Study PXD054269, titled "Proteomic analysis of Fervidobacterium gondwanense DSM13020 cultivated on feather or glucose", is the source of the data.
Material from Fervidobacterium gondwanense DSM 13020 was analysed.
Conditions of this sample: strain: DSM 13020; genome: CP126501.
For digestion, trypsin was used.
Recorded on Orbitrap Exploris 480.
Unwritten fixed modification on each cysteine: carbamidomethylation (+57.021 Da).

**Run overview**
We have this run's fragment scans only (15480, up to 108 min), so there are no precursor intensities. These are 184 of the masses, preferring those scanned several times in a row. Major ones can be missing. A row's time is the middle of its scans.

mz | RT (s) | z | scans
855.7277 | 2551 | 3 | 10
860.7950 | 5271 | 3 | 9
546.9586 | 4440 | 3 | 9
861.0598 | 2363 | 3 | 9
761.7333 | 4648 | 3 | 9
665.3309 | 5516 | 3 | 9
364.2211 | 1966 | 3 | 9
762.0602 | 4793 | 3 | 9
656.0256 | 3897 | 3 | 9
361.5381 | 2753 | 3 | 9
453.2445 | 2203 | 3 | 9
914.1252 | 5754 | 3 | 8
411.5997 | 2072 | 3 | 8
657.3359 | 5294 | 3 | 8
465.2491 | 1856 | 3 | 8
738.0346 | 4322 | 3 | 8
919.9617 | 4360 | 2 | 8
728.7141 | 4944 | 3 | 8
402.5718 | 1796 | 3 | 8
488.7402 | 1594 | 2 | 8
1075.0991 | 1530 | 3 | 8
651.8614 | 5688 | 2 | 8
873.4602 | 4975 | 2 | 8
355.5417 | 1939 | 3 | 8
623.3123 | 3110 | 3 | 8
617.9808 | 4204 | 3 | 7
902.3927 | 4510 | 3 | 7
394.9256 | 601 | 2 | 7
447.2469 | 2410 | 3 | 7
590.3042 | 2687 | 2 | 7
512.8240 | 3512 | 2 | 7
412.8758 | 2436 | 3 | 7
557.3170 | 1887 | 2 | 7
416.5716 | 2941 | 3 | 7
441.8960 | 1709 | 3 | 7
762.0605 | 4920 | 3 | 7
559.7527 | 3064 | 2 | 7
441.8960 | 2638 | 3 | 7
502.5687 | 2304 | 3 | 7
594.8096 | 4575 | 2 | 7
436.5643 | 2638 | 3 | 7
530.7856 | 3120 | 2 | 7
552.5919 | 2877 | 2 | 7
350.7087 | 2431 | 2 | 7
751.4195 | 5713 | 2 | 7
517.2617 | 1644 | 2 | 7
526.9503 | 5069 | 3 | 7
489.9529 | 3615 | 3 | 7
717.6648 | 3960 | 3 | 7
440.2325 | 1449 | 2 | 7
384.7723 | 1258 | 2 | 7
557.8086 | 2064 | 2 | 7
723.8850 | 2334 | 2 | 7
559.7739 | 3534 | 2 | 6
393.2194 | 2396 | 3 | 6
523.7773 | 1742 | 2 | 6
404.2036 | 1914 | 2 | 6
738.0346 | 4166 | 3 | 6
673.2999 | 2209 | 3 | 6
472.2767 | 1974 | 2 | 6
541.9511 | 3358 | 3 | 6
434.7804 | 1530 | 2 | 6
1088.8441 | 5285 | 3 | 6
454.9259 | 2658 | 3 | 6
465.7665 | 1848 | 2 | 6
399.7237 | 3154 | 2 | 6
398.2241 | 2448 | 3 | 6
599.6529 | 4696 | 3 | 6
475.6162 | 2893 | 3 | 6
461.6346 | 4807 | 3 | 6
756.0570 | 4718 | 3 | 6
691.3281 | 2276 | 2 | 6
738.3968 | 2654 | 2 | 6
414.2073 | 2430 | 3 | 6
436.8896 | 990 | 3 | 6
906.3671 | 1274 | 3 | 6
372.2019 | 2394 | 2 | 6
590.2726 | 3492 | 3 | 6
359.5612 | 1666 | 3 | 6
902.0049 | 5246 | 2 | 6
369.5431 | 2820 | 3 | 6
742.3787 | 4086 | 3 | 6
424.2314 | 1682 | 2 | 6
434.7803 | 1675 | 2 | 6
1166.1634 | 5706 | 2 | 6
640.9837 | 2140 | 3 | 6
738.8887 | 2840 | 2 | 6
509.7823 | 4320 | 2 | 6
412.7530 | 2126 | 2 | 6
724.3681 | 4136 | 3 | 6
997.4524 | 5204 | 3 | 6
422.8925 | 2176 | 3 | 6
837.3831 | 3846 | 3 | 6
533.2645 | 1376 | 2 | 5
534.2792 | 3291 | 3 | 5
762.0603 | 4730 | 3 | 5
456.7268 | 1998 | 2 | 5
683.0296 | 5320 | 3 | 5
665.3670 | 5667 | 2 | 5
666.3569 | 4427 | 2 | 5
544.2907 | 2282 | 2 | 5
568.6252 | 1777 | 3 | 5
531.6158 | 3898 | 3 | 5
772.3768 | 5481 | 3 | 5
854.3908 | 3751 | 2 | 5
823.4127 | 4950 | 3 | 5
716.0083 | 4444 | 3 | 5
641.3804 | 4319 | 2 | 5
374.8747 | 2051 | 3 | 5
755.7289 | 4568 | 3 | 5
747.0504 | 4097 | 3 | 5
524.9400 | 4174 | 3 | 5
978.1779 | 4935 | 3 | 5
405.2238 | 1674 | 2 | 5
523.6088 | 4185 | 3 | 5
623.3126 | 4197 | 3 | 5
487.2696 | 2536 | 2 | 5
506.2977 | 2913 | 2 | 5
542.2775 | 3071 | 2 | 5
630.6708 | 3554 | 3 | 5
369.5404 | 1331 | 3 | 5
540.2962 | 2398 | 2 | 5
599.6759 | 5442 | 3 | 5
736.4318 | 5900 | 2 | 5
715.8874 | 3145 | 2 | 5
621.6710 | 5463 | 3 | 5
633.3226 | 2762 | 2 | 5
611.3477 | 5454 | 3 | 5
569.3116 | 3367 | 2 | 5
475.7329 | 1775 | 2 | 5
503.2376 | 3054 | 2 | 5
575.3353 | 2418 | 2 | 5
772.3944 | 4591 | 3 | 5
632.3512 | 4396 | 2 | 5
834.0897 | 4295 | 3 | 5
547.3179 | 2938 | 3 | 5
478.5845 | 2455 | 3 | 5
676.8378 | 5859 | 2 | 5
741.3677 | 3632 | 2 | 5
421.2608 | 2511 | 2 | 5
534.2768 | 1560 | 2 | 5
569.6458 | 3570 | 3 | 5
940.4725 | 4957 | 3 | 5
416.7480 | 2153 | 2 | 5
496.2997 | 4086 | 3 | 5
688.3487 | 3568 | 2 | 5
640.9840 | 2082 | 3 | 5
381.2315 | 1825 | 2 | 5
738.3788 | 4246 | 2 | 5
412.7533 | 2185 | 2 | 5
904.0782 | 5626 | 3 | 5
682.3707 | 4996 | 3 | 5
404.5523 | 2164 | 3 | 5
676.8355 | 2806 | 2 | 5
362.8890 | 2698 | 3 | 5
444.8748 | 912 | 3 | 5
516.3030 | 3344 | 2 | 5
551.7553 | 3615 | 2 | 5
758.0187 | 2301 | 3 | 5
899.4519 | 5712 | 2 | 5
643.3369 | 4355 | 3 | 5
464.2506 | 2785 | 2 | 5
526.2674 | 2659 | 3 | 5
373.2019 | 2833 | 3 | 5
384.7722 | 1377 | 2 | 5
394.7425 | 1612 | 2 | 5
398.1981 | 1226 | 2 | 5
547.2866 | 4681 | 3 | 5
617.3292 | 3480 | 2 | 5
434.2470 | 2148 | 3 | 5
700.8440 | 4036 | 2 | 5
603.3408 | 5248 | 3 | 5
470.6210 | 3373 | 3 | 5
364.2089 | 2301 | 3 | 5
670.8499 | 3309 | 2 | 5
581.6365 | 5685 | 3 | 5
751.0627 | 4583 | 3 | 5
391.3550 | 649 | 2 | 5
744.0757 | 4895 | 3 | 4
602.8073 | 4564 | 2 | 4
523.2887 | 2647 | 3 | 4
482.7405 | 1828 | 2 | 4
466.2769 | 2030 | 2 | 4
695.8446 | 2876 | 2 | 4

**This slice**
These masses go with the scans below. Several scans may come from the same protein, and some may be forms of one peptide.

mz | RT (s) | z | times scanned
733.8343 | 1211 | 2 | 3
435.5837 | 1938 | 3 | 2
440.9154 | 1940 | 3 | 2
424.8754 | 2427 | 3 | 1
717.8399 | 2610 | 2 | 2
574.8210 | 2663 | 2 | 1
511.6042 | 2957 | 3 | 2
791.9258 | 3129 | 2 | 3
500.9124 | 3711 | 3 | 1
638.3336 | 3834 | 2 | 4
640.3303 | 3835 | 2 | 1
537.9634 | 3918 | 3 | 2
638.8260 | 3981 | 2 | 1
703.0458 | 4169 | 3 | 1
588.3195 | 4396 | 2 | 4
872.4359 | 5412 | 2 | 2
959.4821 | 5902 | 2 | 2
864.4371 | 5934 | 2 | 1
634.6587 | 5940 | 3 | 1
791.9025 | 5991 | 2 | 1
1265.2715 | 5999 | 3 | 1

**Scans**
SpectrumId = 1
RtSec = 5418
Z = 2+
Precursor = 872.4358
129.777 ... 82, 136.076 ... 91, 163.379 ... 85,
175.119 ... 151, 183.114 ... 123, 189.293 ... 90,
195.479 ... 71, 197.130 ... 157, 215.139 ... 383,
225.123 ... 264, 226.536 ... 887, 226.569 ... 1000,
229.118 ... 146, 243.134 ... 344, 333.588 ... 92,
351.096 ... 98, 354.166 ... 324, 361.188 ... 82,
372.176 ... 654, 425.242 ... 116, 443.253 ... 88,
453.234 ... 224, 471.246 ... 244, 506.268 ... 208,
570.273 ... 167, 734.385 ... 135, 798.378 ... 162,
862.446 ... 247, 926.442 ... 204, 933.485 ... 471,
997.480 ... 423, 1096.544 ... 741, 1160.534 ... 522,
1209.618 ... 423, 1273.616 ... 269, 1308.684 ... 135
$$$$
Annotated peaks: 175.119 -> y1+, 570.273 -> y4+, 798.378 -> y6+, 926.442 -> y7+, 997.480 -> y8+, 1160.534 -> y9+, 1273.616 -> y10+, 243.134 -> b2+, 372.176 -> b3+, 471.246 -> b4+, 734.385 -> y6-CH4SO+, 862.446 -> y7-CH4SO+, 933.485 -> y8-CH4SO+, 1096.544 -> y9-CH4SO+, 225.123 -> b2-H2O+, 354.166 -> b3-H2O+, 453.234 -> b4-H2O+, 215.139 -> a2+, 443.253 -> a4+, 229.118 -> int EV, 136.076 -> Imm-Y
Candidate: ELEVLYAQLDTFM(+15.99)R
Assignment confidence: 0.99
Alternative assignments: none found
Source protein: Carbohydrate ABC transporter substrate-binding protein, CUT1 family (SAMN02745226_00049, A0A1M7RR52)

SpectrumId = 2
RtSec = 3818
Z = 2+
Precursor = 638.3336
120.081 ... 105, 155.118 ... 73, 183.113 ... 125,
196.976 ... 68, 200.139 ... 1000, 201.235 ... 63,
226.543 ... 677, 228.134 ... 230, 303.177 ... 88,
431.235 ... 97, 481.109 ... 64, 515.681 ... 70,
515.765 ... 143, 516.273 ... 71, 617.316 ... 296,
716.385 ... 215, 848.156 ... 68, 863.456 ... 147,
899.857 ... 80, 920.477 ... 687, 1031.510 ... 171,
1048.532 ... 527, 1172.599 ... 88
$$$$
Annotated peaks: 303.177 -> y3+, 431.235 -> y4+, 617.316 -> y5+, 716.385 -> y6+, 863.456 -> y7+, 920.477 -> y8+, 1048.532 -> y9+, 228.134 -> b2+, 1031.510 -> y9-NH3+, 200.139 -> a2+, 120.081 -> Imm-F
Candidate: NIQGFVWQGAR
Assignment confidence: 0.99
Alternative assignments: none found
Source protein: Carbohydrate ABC transporter substrate-binding protein, CUT1 family (SAMN02745226_00049, A0A1M7RR52)

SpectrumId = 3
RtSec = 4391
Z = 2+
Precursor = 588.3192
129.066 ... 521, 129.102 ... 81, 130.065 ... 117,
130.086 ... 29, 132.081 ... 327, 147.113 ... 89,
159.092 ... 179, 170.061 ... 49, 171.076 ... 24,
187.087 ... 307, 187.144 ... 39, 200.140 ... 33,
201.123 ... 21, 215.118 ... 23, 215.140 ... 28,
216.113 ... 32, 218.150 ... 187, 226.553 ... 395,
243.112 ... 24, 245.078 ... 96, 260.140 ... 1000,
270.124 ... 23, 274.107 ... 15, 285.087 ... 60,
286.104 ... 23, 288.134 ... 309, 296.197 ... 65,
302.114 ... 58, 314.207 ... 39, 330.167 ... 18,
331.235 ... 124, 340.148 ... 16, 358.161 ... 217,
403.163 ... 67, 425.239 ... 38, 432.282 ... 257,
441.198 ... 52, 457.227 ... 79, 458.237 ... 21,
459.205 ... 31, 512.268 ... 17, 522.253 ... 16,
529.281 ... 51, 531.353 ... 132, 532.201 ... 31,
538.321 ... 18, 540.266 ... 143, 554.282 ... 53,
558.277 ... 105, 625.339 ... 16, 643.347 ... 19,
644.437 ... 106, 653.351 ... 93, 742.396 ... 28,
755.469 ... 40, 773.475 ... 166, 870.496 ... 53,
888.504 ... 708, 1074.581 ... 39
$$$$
Annotated peaks: 147.113 -> y1+, 218.150 -> y2+, 331.235 -> y3+, 432.282 -> y4+, 531.353 -> y5+, 644.437 -> y6+, 773.475 -> y7+, 888.504 -> y8+, 1074.581 -> y9+, 288.134 -> b2+, 403.163 -> b3+, 532.201 -> b4+, 129.102 -> y1-H2O+, 130.086 -> y1-NH3+, 200.140 -> y2-H2O+, 201.123 -> y2-NH3+, 314.207 -> y3-NH3+, 755.469 -> y7-H2O+, 870.496 -> y8-H2O+, 529.281 -> y9-NH3++, 270.124 -> b2-H2O+, 260.140 -> a2+, 187.144 -> int TI-CO, 215.140 -> int TI, 245.078 -> int DE, 302.114 -> int WD, 340.148 -> int DEL-H2O, 358.161 -> int DEL, 457.227 -> int DELV, 159.092 -> Imm-W
Candidate: TWDELVTIAK
Assignment confidence: 0.99
Alternative assignments: none found
Source protein: Carbohydrate ABC transporter substrate-binding protein, CUT1 family (SAMN02745226_00049, A0A1M7RR52)

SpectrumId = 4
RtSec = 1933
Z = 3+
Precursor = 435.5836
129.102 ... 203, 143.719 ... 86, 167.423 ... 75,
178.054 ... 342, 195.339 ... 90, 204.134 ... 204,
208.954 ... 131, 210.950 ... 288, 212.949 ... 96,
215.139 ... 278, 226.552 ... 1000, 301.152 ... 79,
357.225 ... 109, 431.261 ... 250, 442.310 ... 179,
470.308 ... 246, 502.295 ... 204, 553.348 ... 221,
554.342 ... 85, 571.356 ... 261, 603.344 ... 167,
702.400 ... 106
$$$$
Annotated peaks: 204.134 -> y2+, 431.261 -> y5+, 502.295 -> y6+, 603.344 -> y7+, 357.225 -> b3+, 470.308 -> b4+, 571.356 -> b5+, 702.400 -> b6+, 129.102 -> y1-H2O+, 553.348 -> b5-H2O+, 301.152 -> int TAGA
Candidate: RVTITMTAGAVGK
Assignment confidence: 0.99
Alternative assignments: none found
Source protein: Carbohydrate ABC transporter substrate-binding protein, CUT1 family (SAMN02745226_00049, A0A1M7RR52)

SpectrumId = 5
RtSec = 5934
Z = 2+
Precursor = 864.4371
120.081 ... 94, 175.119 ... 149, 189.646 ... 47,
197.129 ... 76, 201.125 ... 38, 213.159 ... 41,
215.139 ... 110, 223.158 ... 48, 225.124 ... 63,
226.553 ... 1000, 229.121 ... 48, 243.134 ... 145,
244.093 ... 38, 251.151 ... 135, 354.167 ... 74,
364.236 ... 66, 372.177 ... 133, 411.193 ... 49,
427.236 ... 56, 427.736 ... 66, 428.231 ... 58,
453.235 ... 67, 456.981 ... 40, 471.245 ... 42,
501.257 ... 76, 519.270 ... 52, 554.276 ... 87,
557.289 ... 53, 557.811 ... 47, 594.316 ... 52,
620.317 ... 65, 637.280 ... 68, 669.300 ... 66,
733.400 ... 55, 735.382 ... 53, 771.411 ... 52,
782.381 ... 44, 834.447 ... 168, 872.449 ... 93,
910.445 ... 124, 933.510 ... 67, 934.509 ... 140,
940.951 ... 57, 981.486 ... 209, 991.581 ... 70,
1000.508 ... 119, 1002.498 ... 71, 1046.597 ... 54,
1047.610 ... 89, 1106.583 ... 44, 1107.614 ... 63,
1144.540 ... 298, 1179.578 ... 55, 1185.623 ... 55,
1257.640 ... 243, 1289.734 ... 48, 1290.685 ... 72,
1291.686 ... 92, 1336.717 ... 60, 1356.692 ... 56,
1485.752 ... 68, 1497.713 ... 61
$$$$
Against scan 1, the neutral mass is about 16.00 Da lighter. The peaks in common include that scan's b2+, b3+, b4+ and y1+. Shifted by that mass: scan 1's y4+ to 554.276, y6+ to 782.381, y7+ to 910.445, y8+ to 981.486, y9+ to 1144.540.
Annotated peaks: 175.119 -> y1+, 453.235 -> y3+, 554.276 -> y4+, 669.300 -> y5+, 782.381 -> y6+, 910.445 -> y7+, 981.486 -> y8+, 1144.540 -> y9+, 1257.640 -> y10+, 1356.692 -> y11+, 1485.752 -> y12+, 243.134 -> b2+, 372.177 -> b3+, 471.245 -> b4+, 620.317 -> y10-H2O++, 225.124 -> b2-H2O+, 354.167 -> b3-H2O+, 215.139 -> a2+, 120.081 -> Imm-F
Candidate: ELEVLYAQLDTFMR
Assignment confidence: 0.99
Alternative assignments: none found
Source protein: Carbohydrate ABC transporter substrate-binding protein, CUT1 family (SAMN02745226_00049, A0A1M7RR52)

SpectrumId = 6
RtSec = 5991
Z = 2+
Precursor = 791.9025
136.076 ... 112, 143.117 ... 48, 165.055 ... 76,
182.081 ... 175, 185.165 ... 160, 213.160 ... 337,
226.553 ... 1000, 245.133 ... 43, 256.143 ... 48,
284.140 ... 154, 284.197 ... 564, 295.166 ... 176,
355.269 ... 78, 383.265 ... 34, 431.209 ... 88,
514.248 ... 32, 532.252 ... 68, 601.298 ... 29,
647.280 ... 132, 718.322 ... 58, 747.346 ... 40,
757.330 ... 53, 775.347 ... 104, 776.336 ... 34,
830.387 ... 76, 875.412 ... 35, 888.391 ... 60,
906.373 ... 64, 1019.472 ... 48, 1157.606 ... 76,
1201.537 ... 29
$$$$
Annotated peaks: 182.081 -> y1+, 295.166 -> y2+, 213.160 -> b2+, 284.197 -> b3+, 383.265 -> b4+, 1157.606 -> b11+, 185.165 -> a2+, 355.269 -> a4+, 245.133 -> int ML, 256.143 -> int PW-CO, 284.140 -> int PW, 431.209 -> int PWF, 532.252 -> int PWFT, 647.280 -> int PWFTD, 718.322 -> int PWFTDA, 136.076 -> Imm-Y
Candidate: IVAVPWFTDAGMLY
Assignment confidence: 0.90
Alternative assignments: none found
Source protein: Carbohydrate ABC transporter substrate-binding protein, CUT1 family (SAMN02745226_00049, A0A1M7RR52)

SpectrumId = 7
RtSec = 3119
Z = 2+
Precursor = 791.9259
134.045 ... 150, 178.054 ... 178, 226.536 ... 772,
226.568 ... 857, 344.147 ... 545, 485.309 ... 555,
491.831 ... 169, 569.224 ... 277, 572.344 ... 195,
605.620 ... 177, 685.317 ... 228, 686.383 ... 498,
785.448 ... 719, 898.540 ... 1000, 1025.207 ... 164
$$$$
Annotated peaks: 485.309 -> y5+, 572.344 -> y6+, 686.383 -> y7+, 785.448 -> y8+, 898.540 -> y9+, 344.147 -> b3+, 685.317 -> b7+, 569.224 -> b6-NH3+
Candidate: LDDAGNVIVNSPAAVK
Assignment confidence: 0.90
Alternative assignments: none found
Source protein: Carbohydrate ABC transporter substrate-binding protein, CUT1 family (SAMN02745226_00049, A0A1M7RR52)

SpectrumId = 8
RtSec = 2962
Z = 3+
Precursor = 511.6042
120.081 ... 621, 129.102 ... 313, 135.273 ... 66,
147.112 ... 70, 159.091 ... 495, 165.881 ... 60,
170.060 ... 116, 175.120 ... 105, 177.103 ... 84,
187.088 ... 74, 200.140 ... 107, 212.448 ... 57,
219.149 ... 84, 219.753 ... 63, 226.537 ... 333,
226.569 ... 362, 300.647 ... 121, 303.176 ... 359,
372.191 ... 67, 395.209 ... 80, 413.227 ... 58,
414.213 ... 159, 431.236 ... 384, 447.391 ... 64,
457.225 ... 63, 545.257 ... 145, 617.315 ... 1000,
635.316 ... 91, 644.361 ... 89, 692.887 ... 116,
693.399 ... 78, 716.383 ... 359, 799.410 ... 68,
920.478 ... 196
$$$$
Compared with scan 2, the neutral mass is about 257.14 Da heavier. The peaks in common include that scan's y3+, y4+, y5+, y6+ and y8+.
Annotated peaks: 175.120 -> y1+, 303.176 -> y3+, 431.236 -> y4+, 617.315 -> y5+, 716.383 -> y6+, 920.478 -> y8+, 372.191 -> b3+, 413.227 -> y4-H2O+, 414.213 -> y4-NH3+, 300.647 -> y5-NH3++, 799.410 -> b7-H2O+, 635.316 -> b11-H2O++, 120.081 -> Imm-F, 159.091 -> Imm-W
Candidate: EKNIQGFVWQGAR
Assignment confidence: 0.99
Alternative assignments: none found
Source protein: Carbohydrate ABC transporter substrate-binding protein, CUT1 family (SAMN02745226_00049, A0A1M7RR52)

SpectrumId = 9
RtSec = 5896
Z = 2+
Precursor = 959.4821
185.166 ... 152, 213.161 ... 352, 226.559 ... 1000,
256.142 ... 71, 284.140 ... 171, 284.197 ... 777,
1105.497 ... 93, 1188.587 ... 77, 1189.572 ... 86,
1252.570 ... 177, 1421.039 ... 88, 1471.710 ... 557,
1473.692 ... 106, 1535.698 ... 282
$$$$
Annotated peaks: 1105.497 -> y9+, 1252.570 -> y10+, 1535.698 -> y12+, 213.161 -> b2+, 284.197 -> b3+, 185.166 -> a2+, 256.142 -> int PW-CO, 284.140 -> int PW
Candidate: IVAVPWFTDAGM(+15.99)LYYR
Assignment confidence: 0.90
Alternative assignments: none found
Source protein: Carbohydrate ABC transporter substrate-binding protein, CUT1 family (SAMN02745226_00049, A0A1M7RR52)

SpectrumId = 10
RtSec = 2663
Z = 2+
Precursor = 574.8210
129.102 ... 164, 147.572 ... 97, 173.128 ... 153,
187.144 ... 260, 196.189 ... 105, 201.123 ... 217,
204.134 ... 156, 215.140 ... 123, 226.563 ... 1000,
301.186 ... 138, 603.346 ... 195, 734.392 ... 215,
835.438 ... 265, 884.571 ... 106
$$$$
Against scan 4, this peptide measures about 156.10 Da lighter. The peaks in common include scan 4's y2+ and y7+. Shifted by that mass: scan 4's b3+ to 201.123 (b2+ here).
Annotated peaks: 204.134 -> y2+, 603.346 -> y7+, 734.392 -> y8+, 835.438 -> y9+, 201.123 -> b2+, 129.102 -> y1-H2O+, 173.128 -> a2+
Candidate: VTITMTAGAVGK
Assignment confidence: 0.90
Alternative assignments: none found
Source protein: Carbohydrate ABC transporter substrate-binding protein, CUT1 family (SAMN02745226_00049, A0A1M7RR52)

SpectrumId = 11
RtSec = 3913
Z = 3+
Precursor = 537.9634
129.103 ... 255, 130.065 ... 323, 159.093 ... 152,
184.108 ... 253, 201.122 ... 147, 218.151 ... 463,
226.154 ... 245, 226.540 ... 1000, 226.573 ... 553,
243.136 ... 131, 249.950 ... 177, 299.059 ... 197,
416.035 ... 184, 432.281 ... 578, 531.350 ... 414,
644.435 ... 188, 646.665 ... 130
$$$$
Relative to scan 3, the neutral mass is about 436.24 Da heavier. The peaks in common include scan 3's y2+, y4+, y5+ and y6+.
Annotated peaks: 218.151 -> y2+, 432.281 -> y4+, 531.350 -> y5+, 644.435 -> y6+, 129.103 -> y1-H2O+, 201.122 -> y2-NH3+, 184.108 -> a2+, 226.154 -> int PK, 243.136 -> int EL, 159.093 -> Imm-W
Candidate: NPPKTWDELVTIAK
Assignment confidence: 0.90
Alternative assignments: none found
Source protein: Carbohydrate ABC transporter substrate-binding protein, CUT1 family (SAMN02745226_00049, A0A1M7RR52)

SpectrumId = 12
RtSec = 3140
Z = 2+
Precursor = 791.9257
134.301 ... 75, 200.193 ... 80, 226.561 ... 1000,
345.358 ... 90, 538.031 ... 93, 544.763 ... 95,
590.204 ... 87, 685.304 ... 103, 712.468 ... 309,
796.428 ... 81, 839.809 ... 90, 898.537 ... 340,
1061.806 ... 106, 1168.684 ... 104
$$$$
Annotated peaks: 898.537 -> y9+, 1168.684 -> y12+, 685.304 -> b7+
Candidate: LDDAGNVIVNSPAAVK
Assignment confidence: 0.60
Alternative assignments: none found
Source protein: Carbohydrate ABC transporter substrate-binding protein, CUT1 family (SAMN02745226_00049, A0A1M7RR52), if the peptide is right

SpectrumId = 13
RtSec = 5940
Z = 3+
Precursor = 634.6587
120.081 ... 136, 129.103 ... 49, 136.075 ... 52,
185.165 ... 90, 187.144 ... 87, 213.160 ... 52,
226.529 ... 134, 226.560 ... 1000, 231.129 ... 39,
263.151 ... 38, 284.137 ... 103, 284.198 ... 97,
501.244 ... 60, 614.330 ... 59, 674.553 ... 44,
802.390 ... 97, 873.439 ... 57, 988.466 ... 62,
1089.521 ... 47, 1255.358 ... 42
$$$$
Relative to scan 9, the neutral mass is about 16.00 Da lighter. The peaks in common include that scan's b2+ and b3+. Moved by the same mass: scan 9's y9+ to 1089.521.
Annotated peaks: 501.244 -> y3+, 614.330 -> y4+, 802.390 -> y6+, 873.439 -> y7+, 988.466 -> y8+, 1089.521 -> y9+, 213.160 -> b2+, 284.198 -> b3+, 185.165 -> a2+, 120.081 -> Imm-F, 136.075 -> Imm-Y
Candidate: IVAVPWFTDAGMLYYR
Assignment confidence: 0.99
Alternative assignments: none found
Source protein: Carbohydrate ABC transporter substrate-binding protein, CUT1 family (SAMN02745226_00049, A0A1M7RR52)

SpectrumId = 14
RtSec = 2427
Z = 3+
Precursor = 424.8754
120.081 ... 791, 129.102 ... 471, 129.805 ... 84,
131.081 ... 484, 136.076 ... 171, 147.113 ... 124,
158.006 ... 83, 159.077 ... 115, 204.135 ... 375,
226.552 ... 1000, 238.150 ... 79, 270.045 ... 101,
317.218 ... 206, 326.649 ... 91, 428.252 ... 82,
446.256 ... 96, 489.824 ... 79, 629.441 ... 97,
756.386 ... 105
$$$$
Annotated peaks: 147.113 -> y1+, 204.135 -> y2+, 317.218 -> y3+, 446.256 -> y4+, 756.386 -> y6+, 159.077 -> b2+, 129.102 -> y1-H2O+, 428.252 -> y4-H2O+, 131.081 -> a2+, 120.081 -> Imm-F, 136.076 -> Imm-Y
Candidate: SADKDYFELGK
Assignment confidence: 0.99
Alternative assignments: none found
Source protein: Carbohydrate ABC transporter substrate-binding protein, CUT1 family (SAMN02745226_00049, A0A1M7RR52)

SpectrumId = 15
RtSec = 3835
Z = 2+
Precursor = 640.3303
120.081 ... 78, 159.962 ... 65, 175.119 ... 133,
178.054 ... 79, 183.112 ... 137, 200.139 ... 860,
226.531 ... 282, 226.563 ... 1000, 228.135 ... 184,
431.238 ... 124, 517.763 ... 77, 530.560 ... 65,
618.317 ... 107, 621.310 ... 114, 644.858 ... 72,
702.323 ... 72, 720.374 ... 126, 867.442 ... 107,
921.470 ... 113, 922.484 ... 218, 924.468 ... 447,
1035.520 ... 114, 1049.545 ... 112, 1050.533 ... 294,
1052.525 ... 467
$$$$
Relative to scan 2, this peptide measures about 3.99 Da heavier. Shared peaks include scan 2's b2+ and y4+. Moved by the same mass: scan 2's y5+ to 621.310, y6+ to 720.374, y7+ to 867.442, y8+ to 924.468, y9+ to 1052.525.
Annotated peaks: 175.119 -> y1+, 431.238 -> y4+, 621.310 -> y5+, 720.374 -> y6+, 867.442 -> y7+, 924.468 -> y8+, 1052.525 -> y9+, 228.135 -> b2+, 1035.520 -> y9-NH3+, 200.139 -> a2+, 120.081 -> Imm-F
Candidate: NIQGFVW(+3.99)QGAR
Assignment confidence: 0.90
Alternative assignments: none found
Source protein: Carbohydrate ABC transporter substrate-binding protein, CUT1 family (SAMN02745226_00049, A0A1M7RR52)

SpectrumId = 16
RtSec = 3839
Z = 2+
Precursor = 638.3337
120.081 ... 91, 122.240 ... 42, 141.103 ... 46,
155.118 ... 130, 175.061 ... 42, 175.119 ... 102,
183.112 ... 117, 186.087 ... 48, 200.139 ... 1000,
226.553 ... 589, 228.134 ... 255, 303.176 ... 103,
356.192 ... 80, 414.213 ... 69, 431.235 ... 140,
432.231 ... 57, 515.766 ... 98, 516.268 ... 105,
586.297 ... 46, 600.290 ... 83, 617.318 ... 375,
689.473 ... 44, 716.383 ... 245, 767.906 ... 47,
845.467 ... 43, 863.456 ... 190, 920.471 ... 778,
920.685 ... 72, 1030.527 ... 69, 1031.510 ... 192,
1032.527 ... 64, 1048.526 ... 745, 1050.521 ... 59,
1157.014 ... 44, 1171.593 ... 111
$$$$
The same precursor as scan 2 and at about the same time. Shared peaks include that scan's b2+, y3+, y4+, y5+, y6+, y7+, y8+ and y9+.
Annotated peaks: 175.119 -> y1+, 303.176 -> y3+, 431.235 -> y4+, 617.318 -> y5+, 716.383 -> y6+, 863.456 -> y7+, 432.231 -> y7++, 920.471 -> y8+, 1048.526 -> y9+, 228.134 -> b2+, 356.192 -> b3+, 414.213 -> y4-NH3+, 600.290 -> y5-NH3+, 1031.510 -> y9-NH3+, 200.139 -> a2+, 186.087 -> int QG, 120.081 -> Imm-F
Candidate: NIQGFVWQGAR
Assignment confidence: 0.99
Alternative assignments: none found
Source protein: Carbohydrate ABC transporter substrate-binding protein, CUT1 family (SAMN02745226_00049, A0A1M7RR52)

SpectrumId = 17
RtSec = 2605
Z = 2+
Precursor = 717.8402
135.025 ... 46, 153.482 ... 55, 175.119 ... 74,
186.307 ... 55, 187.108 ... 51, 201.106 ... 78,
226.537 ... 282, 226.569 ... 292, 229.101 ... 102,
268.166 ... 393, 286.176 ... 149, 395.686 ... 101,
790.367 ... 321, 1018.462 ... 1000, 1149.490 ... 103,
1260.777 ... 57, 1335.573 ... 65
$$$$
Annotated peaks: 175.119 -> y1+, 790.367 -> y7+, 395.686 -> y7++, 1018.462 -> y9+, 187.108 -> b2+, 286.176 -> b3+, 268.166 -> b3-H2O+, 201.106 -> int MP-CO, 229.101 -> int MP
Candidate: VSVMPMPNSSTER
Assignment confidence: 0.90
Alternative assignments: none found
Source protein: Carbohydrate ABC transporter substrate-binding protein, CUT1 family (SAMN02745226_00049, A0A1M7RR52)

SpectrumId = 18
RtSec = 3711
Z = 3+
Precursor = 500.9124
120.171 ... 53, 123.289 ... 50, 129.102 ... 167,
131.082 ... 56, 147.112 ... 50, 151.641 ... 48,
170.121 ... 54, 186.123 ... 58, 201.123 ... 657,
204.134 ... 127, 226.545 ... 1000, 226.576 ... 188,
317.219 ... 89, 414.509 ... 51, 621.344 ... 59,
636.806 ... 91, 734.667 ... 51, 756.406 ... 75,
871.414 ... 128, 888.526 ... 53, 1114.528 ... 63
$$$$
Compared with scan 14, the neutral mass is about 228.11 Da heavier. Recurring here: scan 14's y1+, y2+ and y3+.
Annotated peaks: 147.112 -> y1+, 204.134 -> y2+, 317.219 -> y3+, 756.406 -> y6+, 871.414 -> y7+, 1114.528 -> y9+, 636.806 -> y11++, 129.102 -> y1-H2O+, 186.123 -> y2-H2O+, 201.123 -> a2+
Candidate: DLSADKDYFELGK
Assignment confidence: 0.99
Alternative assignments: none found
Source protein: Carbohydrate ABC transporter substrate-binding protein, CUT1 family (SAMN02745226_00049, A0A1M7RR52)

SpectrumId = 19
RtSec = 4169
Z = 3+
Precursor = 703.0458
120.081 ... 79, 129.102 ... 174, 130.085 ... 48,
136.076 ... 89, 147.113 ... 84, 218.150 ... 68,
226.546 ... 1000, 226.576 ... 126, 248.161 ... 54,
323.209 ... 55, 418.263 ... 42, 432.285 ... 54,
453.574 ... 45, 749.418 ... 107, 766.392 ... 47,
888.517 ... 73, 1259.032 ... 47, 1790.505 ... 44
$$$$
Against scan 3, this peptide measures about 931.49 Da heavier. Recurring here: scan 3's y1+, y2+, y4+ and y8+.
Annotated peaks: 147.113 -> y1+, 218.150 -> y2+, 432.285 -> y4+, 888.517 -> y8+, 749.418 -> y13++, 129.102 -> y1-H2O+, 130.085 -> y1-NH3+, 323.209 -> int PPK, 120.081 -> Imm-F, 136.076 -> Imm-Y
Candidate: YGFKNPPKTWDELVTIAK
Assignment confidence: 0.90
Alternative assignments: none found
Source protein: Carbohydrate ABC transporter substrate-binding protein, CUT1 family (SAMN02745226_00049, A0A1M7RR52)

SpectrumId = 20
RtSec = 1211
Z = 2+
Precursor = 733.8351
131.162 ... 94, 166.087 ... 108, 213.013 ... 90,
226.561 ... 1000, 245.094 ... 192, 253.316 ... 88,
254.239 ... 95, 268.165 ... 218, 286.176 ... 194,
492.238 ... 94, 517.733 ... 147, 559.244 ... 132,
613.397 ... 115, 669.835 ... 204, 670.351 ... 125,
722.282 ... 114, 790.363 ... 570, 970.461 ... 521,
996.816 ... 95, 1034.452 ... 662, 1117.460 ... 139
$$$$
Annotated peaks: 492.238 -> y4+, 790.363 -> y7+, 1034.452 -> y9+, 517.733 -> y9++, 286.176 -> b3+, 268.165 -> b3-H2O+
Candidate: VSVM(+15.99)PM(+15.99)PNSSTER
Assignment confidence: 0.90
Alternative assignments: none found
Source protein: Carbohydrate ABC transporter substrate-binding protein, CUT1 family (SAMN02745226_00049, A0A1M7RR52)

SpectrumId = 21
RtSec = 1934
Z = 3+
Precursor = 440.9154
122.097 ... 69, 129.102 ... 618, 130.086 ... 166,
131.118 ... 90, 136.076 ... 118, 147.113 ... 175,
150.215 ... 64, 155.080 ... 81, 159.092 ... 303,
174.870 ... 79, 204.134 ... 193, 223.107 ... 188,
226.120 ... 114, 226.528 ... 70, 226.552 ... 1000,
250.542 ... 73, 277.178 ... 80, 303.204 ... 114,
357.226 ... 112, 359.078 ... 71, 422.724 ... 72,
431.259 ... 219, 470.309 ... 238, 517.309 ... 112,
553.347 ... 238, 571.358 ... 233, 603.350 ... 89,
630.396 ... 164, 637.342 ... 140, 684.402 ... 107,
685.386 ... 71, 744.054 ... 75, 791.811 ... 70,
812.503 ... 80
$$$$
Relative to scan 4, the neutral mass is about 16.00 Da heavier. Recurring here: that scan's b3+, b4+, b5+, y2+, y5+ and y7+.
Annotated peaks: 147.113 -> y1+, 204.134 -> y2+, 303.204 -> y3+, 431.259 -> y5+, 603.350 -> y7+, 357.226 -> b3+, 470.309 -> b4+, 571.358 -> b5+, 129.102 -> y1-H2O+, 130.086 -> y1-NH3+, 553.347 -> b5-H2O+, 277.178 -> b5-H2O++
Candidate: RVTITM(+15.99)TAGAVGK
Assignment confidence: 0.99
Alternative assignments: none found
Source protein: Carbohydrate ABC transporter substrate-binding protein, CUT1 family (SAMN02745226_00049, A0A1M7RR52)

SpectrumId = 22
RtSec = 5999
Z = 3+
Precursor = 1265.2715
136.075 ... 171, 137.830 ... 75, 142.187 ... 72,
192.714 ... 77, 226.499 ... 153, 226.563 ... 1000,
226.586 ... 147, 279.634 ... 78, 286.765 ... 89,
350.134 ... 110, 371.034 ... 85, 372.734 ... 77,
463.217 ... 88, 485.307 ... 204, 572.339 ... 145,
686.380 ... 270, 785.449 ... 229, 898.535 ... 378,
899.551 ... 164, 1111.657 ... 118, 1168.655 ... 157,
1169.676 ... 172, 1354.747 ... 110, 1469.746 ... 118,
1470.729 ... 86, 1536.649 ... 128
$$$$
Against scan 7, the neutral mass is about 2210.96 Da heavier. Recurring here: that scan's y5+, y6+, y7+, y8+ and y9+.
Annotated peaks: 485.307 -> y5+, 572.339 -> y6+, 686.380 -> y7+, 785.449 -> y8+, 898.535 -> y9+, 1111.657 -> y11+, 1168.655 -> y12+, 1469.746 -> y15+, 350.134 -> b3+, 463.217 -> b4+, 1536.649 -> b12+, 1470.729 -> y28-NH3++, 136.075 -> Imm-Y
Candidate: YEGLVCDFM(+15.99)EYLISFGGDVLDDAGNVIVNSPAAVK
Assignment confidence: 0.90
Alternative assignments: none found
Source protein: Carbohydrate ABC transporter substrate-binding protein, CUT1 family (SAMN02745226_00049, A0A1M7RR52)

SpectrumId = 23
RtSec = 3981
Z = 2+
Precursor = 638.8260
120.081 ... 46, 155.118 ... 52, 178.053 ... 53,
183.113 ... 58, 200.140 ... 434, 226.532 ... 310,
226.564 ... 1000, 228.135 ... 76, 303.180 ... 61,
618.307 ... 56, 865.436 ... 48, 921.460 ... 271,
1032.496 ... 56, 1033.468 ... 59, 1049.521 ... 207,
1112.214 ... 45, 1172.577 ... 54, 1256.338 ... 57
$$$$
Against scan 16, the neutral mass is about 0.98 Da heavier. Shared peaks include scan 16's b2+ and y3+. Moved by the same mass: that scan's y5+ to 618.307, y8+ to 921.460, y9+ to 1049.521.
Annotated peaks: 303.180 -> y3+, 618.307 -> y5+, 921.460 -> y8+, 1049.521 -> y9+, 228.135 -> b2+, 1032.496 -> y9-NH3+, 200.140 -> a2+, 120.081 -> Imm-F
Candidate: NIQGFVWQ(+0.98)GAR
Assignment confidence: 0.85
Alternative assignments: none found
Source protein: Carbohydrate ABC transporter substrate-binding protein, CUT1 family (SAMN02745226_00049, A0A1M7RR52)

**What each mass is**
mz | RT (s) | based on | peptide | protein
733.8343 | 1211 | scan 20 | VSVM(+15.99)PM(+15.99)PNSSTER | Carbohydrate ABC transporter substrate-binding protein, CUT1 family (A0A1M7RR52)
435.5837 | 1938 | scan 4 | RVTITMTAGAVGK | Carbohydrate ABC transporter substrate-binding protein, CUT1 family (A0A1M7RR52)
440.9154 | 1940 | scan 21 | RVTITM(+15.99)TAGAVGK | Carbohydrate ABC transporter substrate-binding protein, CUT1 family (A0A1M7RR52)
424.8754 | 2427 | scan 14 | SADKDYFELGK | Carbohydrate ABC transporter substrate-binding protein, CUT1 family (A0A1M7RR52)
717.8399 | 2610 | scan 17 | VSVMPMPNSSTER | Carbohydrate ABC transporter substrate-binding protein, CUT1 family (A0A1M7RR52)
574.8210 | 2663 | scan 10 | VTITMTAGAVGK | Carbohydrate ABC transporter substrate-binding protein, CUT1 family (A0A1M7RR52)
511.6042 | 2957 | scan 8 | EKNIQGFVWQGAR | Carbohydrate ABC transporter substrate-binding protein, CUT1 family (A0A1M7RR52)
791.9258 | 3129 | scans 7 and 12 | LDDAGNVIVNSPAAVK | Carbohydrate ABC transporter substrate-binding protein, CUT1 family (A0A1M7RR52)
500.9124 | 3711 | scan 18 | DLSADKDYFELGK | Carbohydrate ABC transporter substrate-binding protein, CUT1 family (A0A1M7RR52)
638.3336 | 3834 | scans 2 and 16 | NIQGFVWQGAR | Carbohydrate ABC transporter substrate-binding protein, CUT1 family (A0A1M7RR52)
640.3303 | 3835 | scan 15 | NIQGFVW(+3.99)QGAR | Carbohydrate ABC transporter substrate-binding protein, CUT1 family (A0A1M7RR52)
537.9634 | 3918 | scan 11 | NPPKTWDELVTIAK | Carbohydrate ABC transporter substrate-binding protein, CUT1 family (A0A1M7RR52)
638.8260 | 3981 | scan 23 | NIQGFVWQ(+0.98)GAR | Carbohydrate ABC transporter substrate-binding protein, CUT1 family (A0A1M7RR52)
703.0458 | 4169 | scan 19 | YGFKNPPKTWDELVTIAK | Carbohydrate ABC transporter substrate-binding protein, CUT1 family (A0A1M7RR52)
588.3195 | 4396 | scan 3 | TWDELVTIAK | Carbohydrate ABC transporter substrate-binding protein, CUT1 family (A0A1M7RR52)
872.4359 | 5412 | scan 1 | ELEVLYAQLDTFM(+15.99)R | Carbohydrate ABC transporter substrate-binding protein, CUT1 family (A0A1M7RR52)
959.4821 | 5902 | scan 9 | IVAVPWFTDAGM(+15.99)LYYR | Carbohydrate ABC transporter substrate-binding protein, CUT1 family (A0A1M7RR52)
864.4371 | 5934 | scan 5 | ELEVLYAQLDTFMR | Carbohydrate ABC transporter substrate-binding protein, CUT1 family (A0A1M7RR52)
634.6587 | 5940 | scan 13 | IVAVPWFTDAGMLYYR | Carbohydrate ABC transporter substrate-binding protein, CUT1 family (A0A1M7RR52)
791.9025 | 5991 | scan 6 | IVAVPWFTDAGMLY | Carbohydrate ABC transporter substrate-binding protein, CUT1 family (A0A1M7RR52)
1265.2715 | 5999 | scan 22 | YEGLVCDFM(+15.99)EYLISFGGDVLDDAGNVIVNSPAAVK | Carbohydrate ABC transporter substrate-binding protein, CUT1 family (A0A1M7RR52)

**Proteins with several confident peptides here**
- Scans 1, 2, 3, 4, 5, 6, 7, 8, 9, 10, 11, 13, 14, 15, 16, 17, 18, 19, 20, 21, 22 and 23: 15 peptides of Carbohydrate ABC transporter substrate-binding protein, CUT1 family (SAMN02745226_00049, A0A1M7RR52). These scans cover residues 20-46, 53-65, 99-111, 126-141, 148-165 and 171-218 of its 414 residues. Scan 12 may belong here too.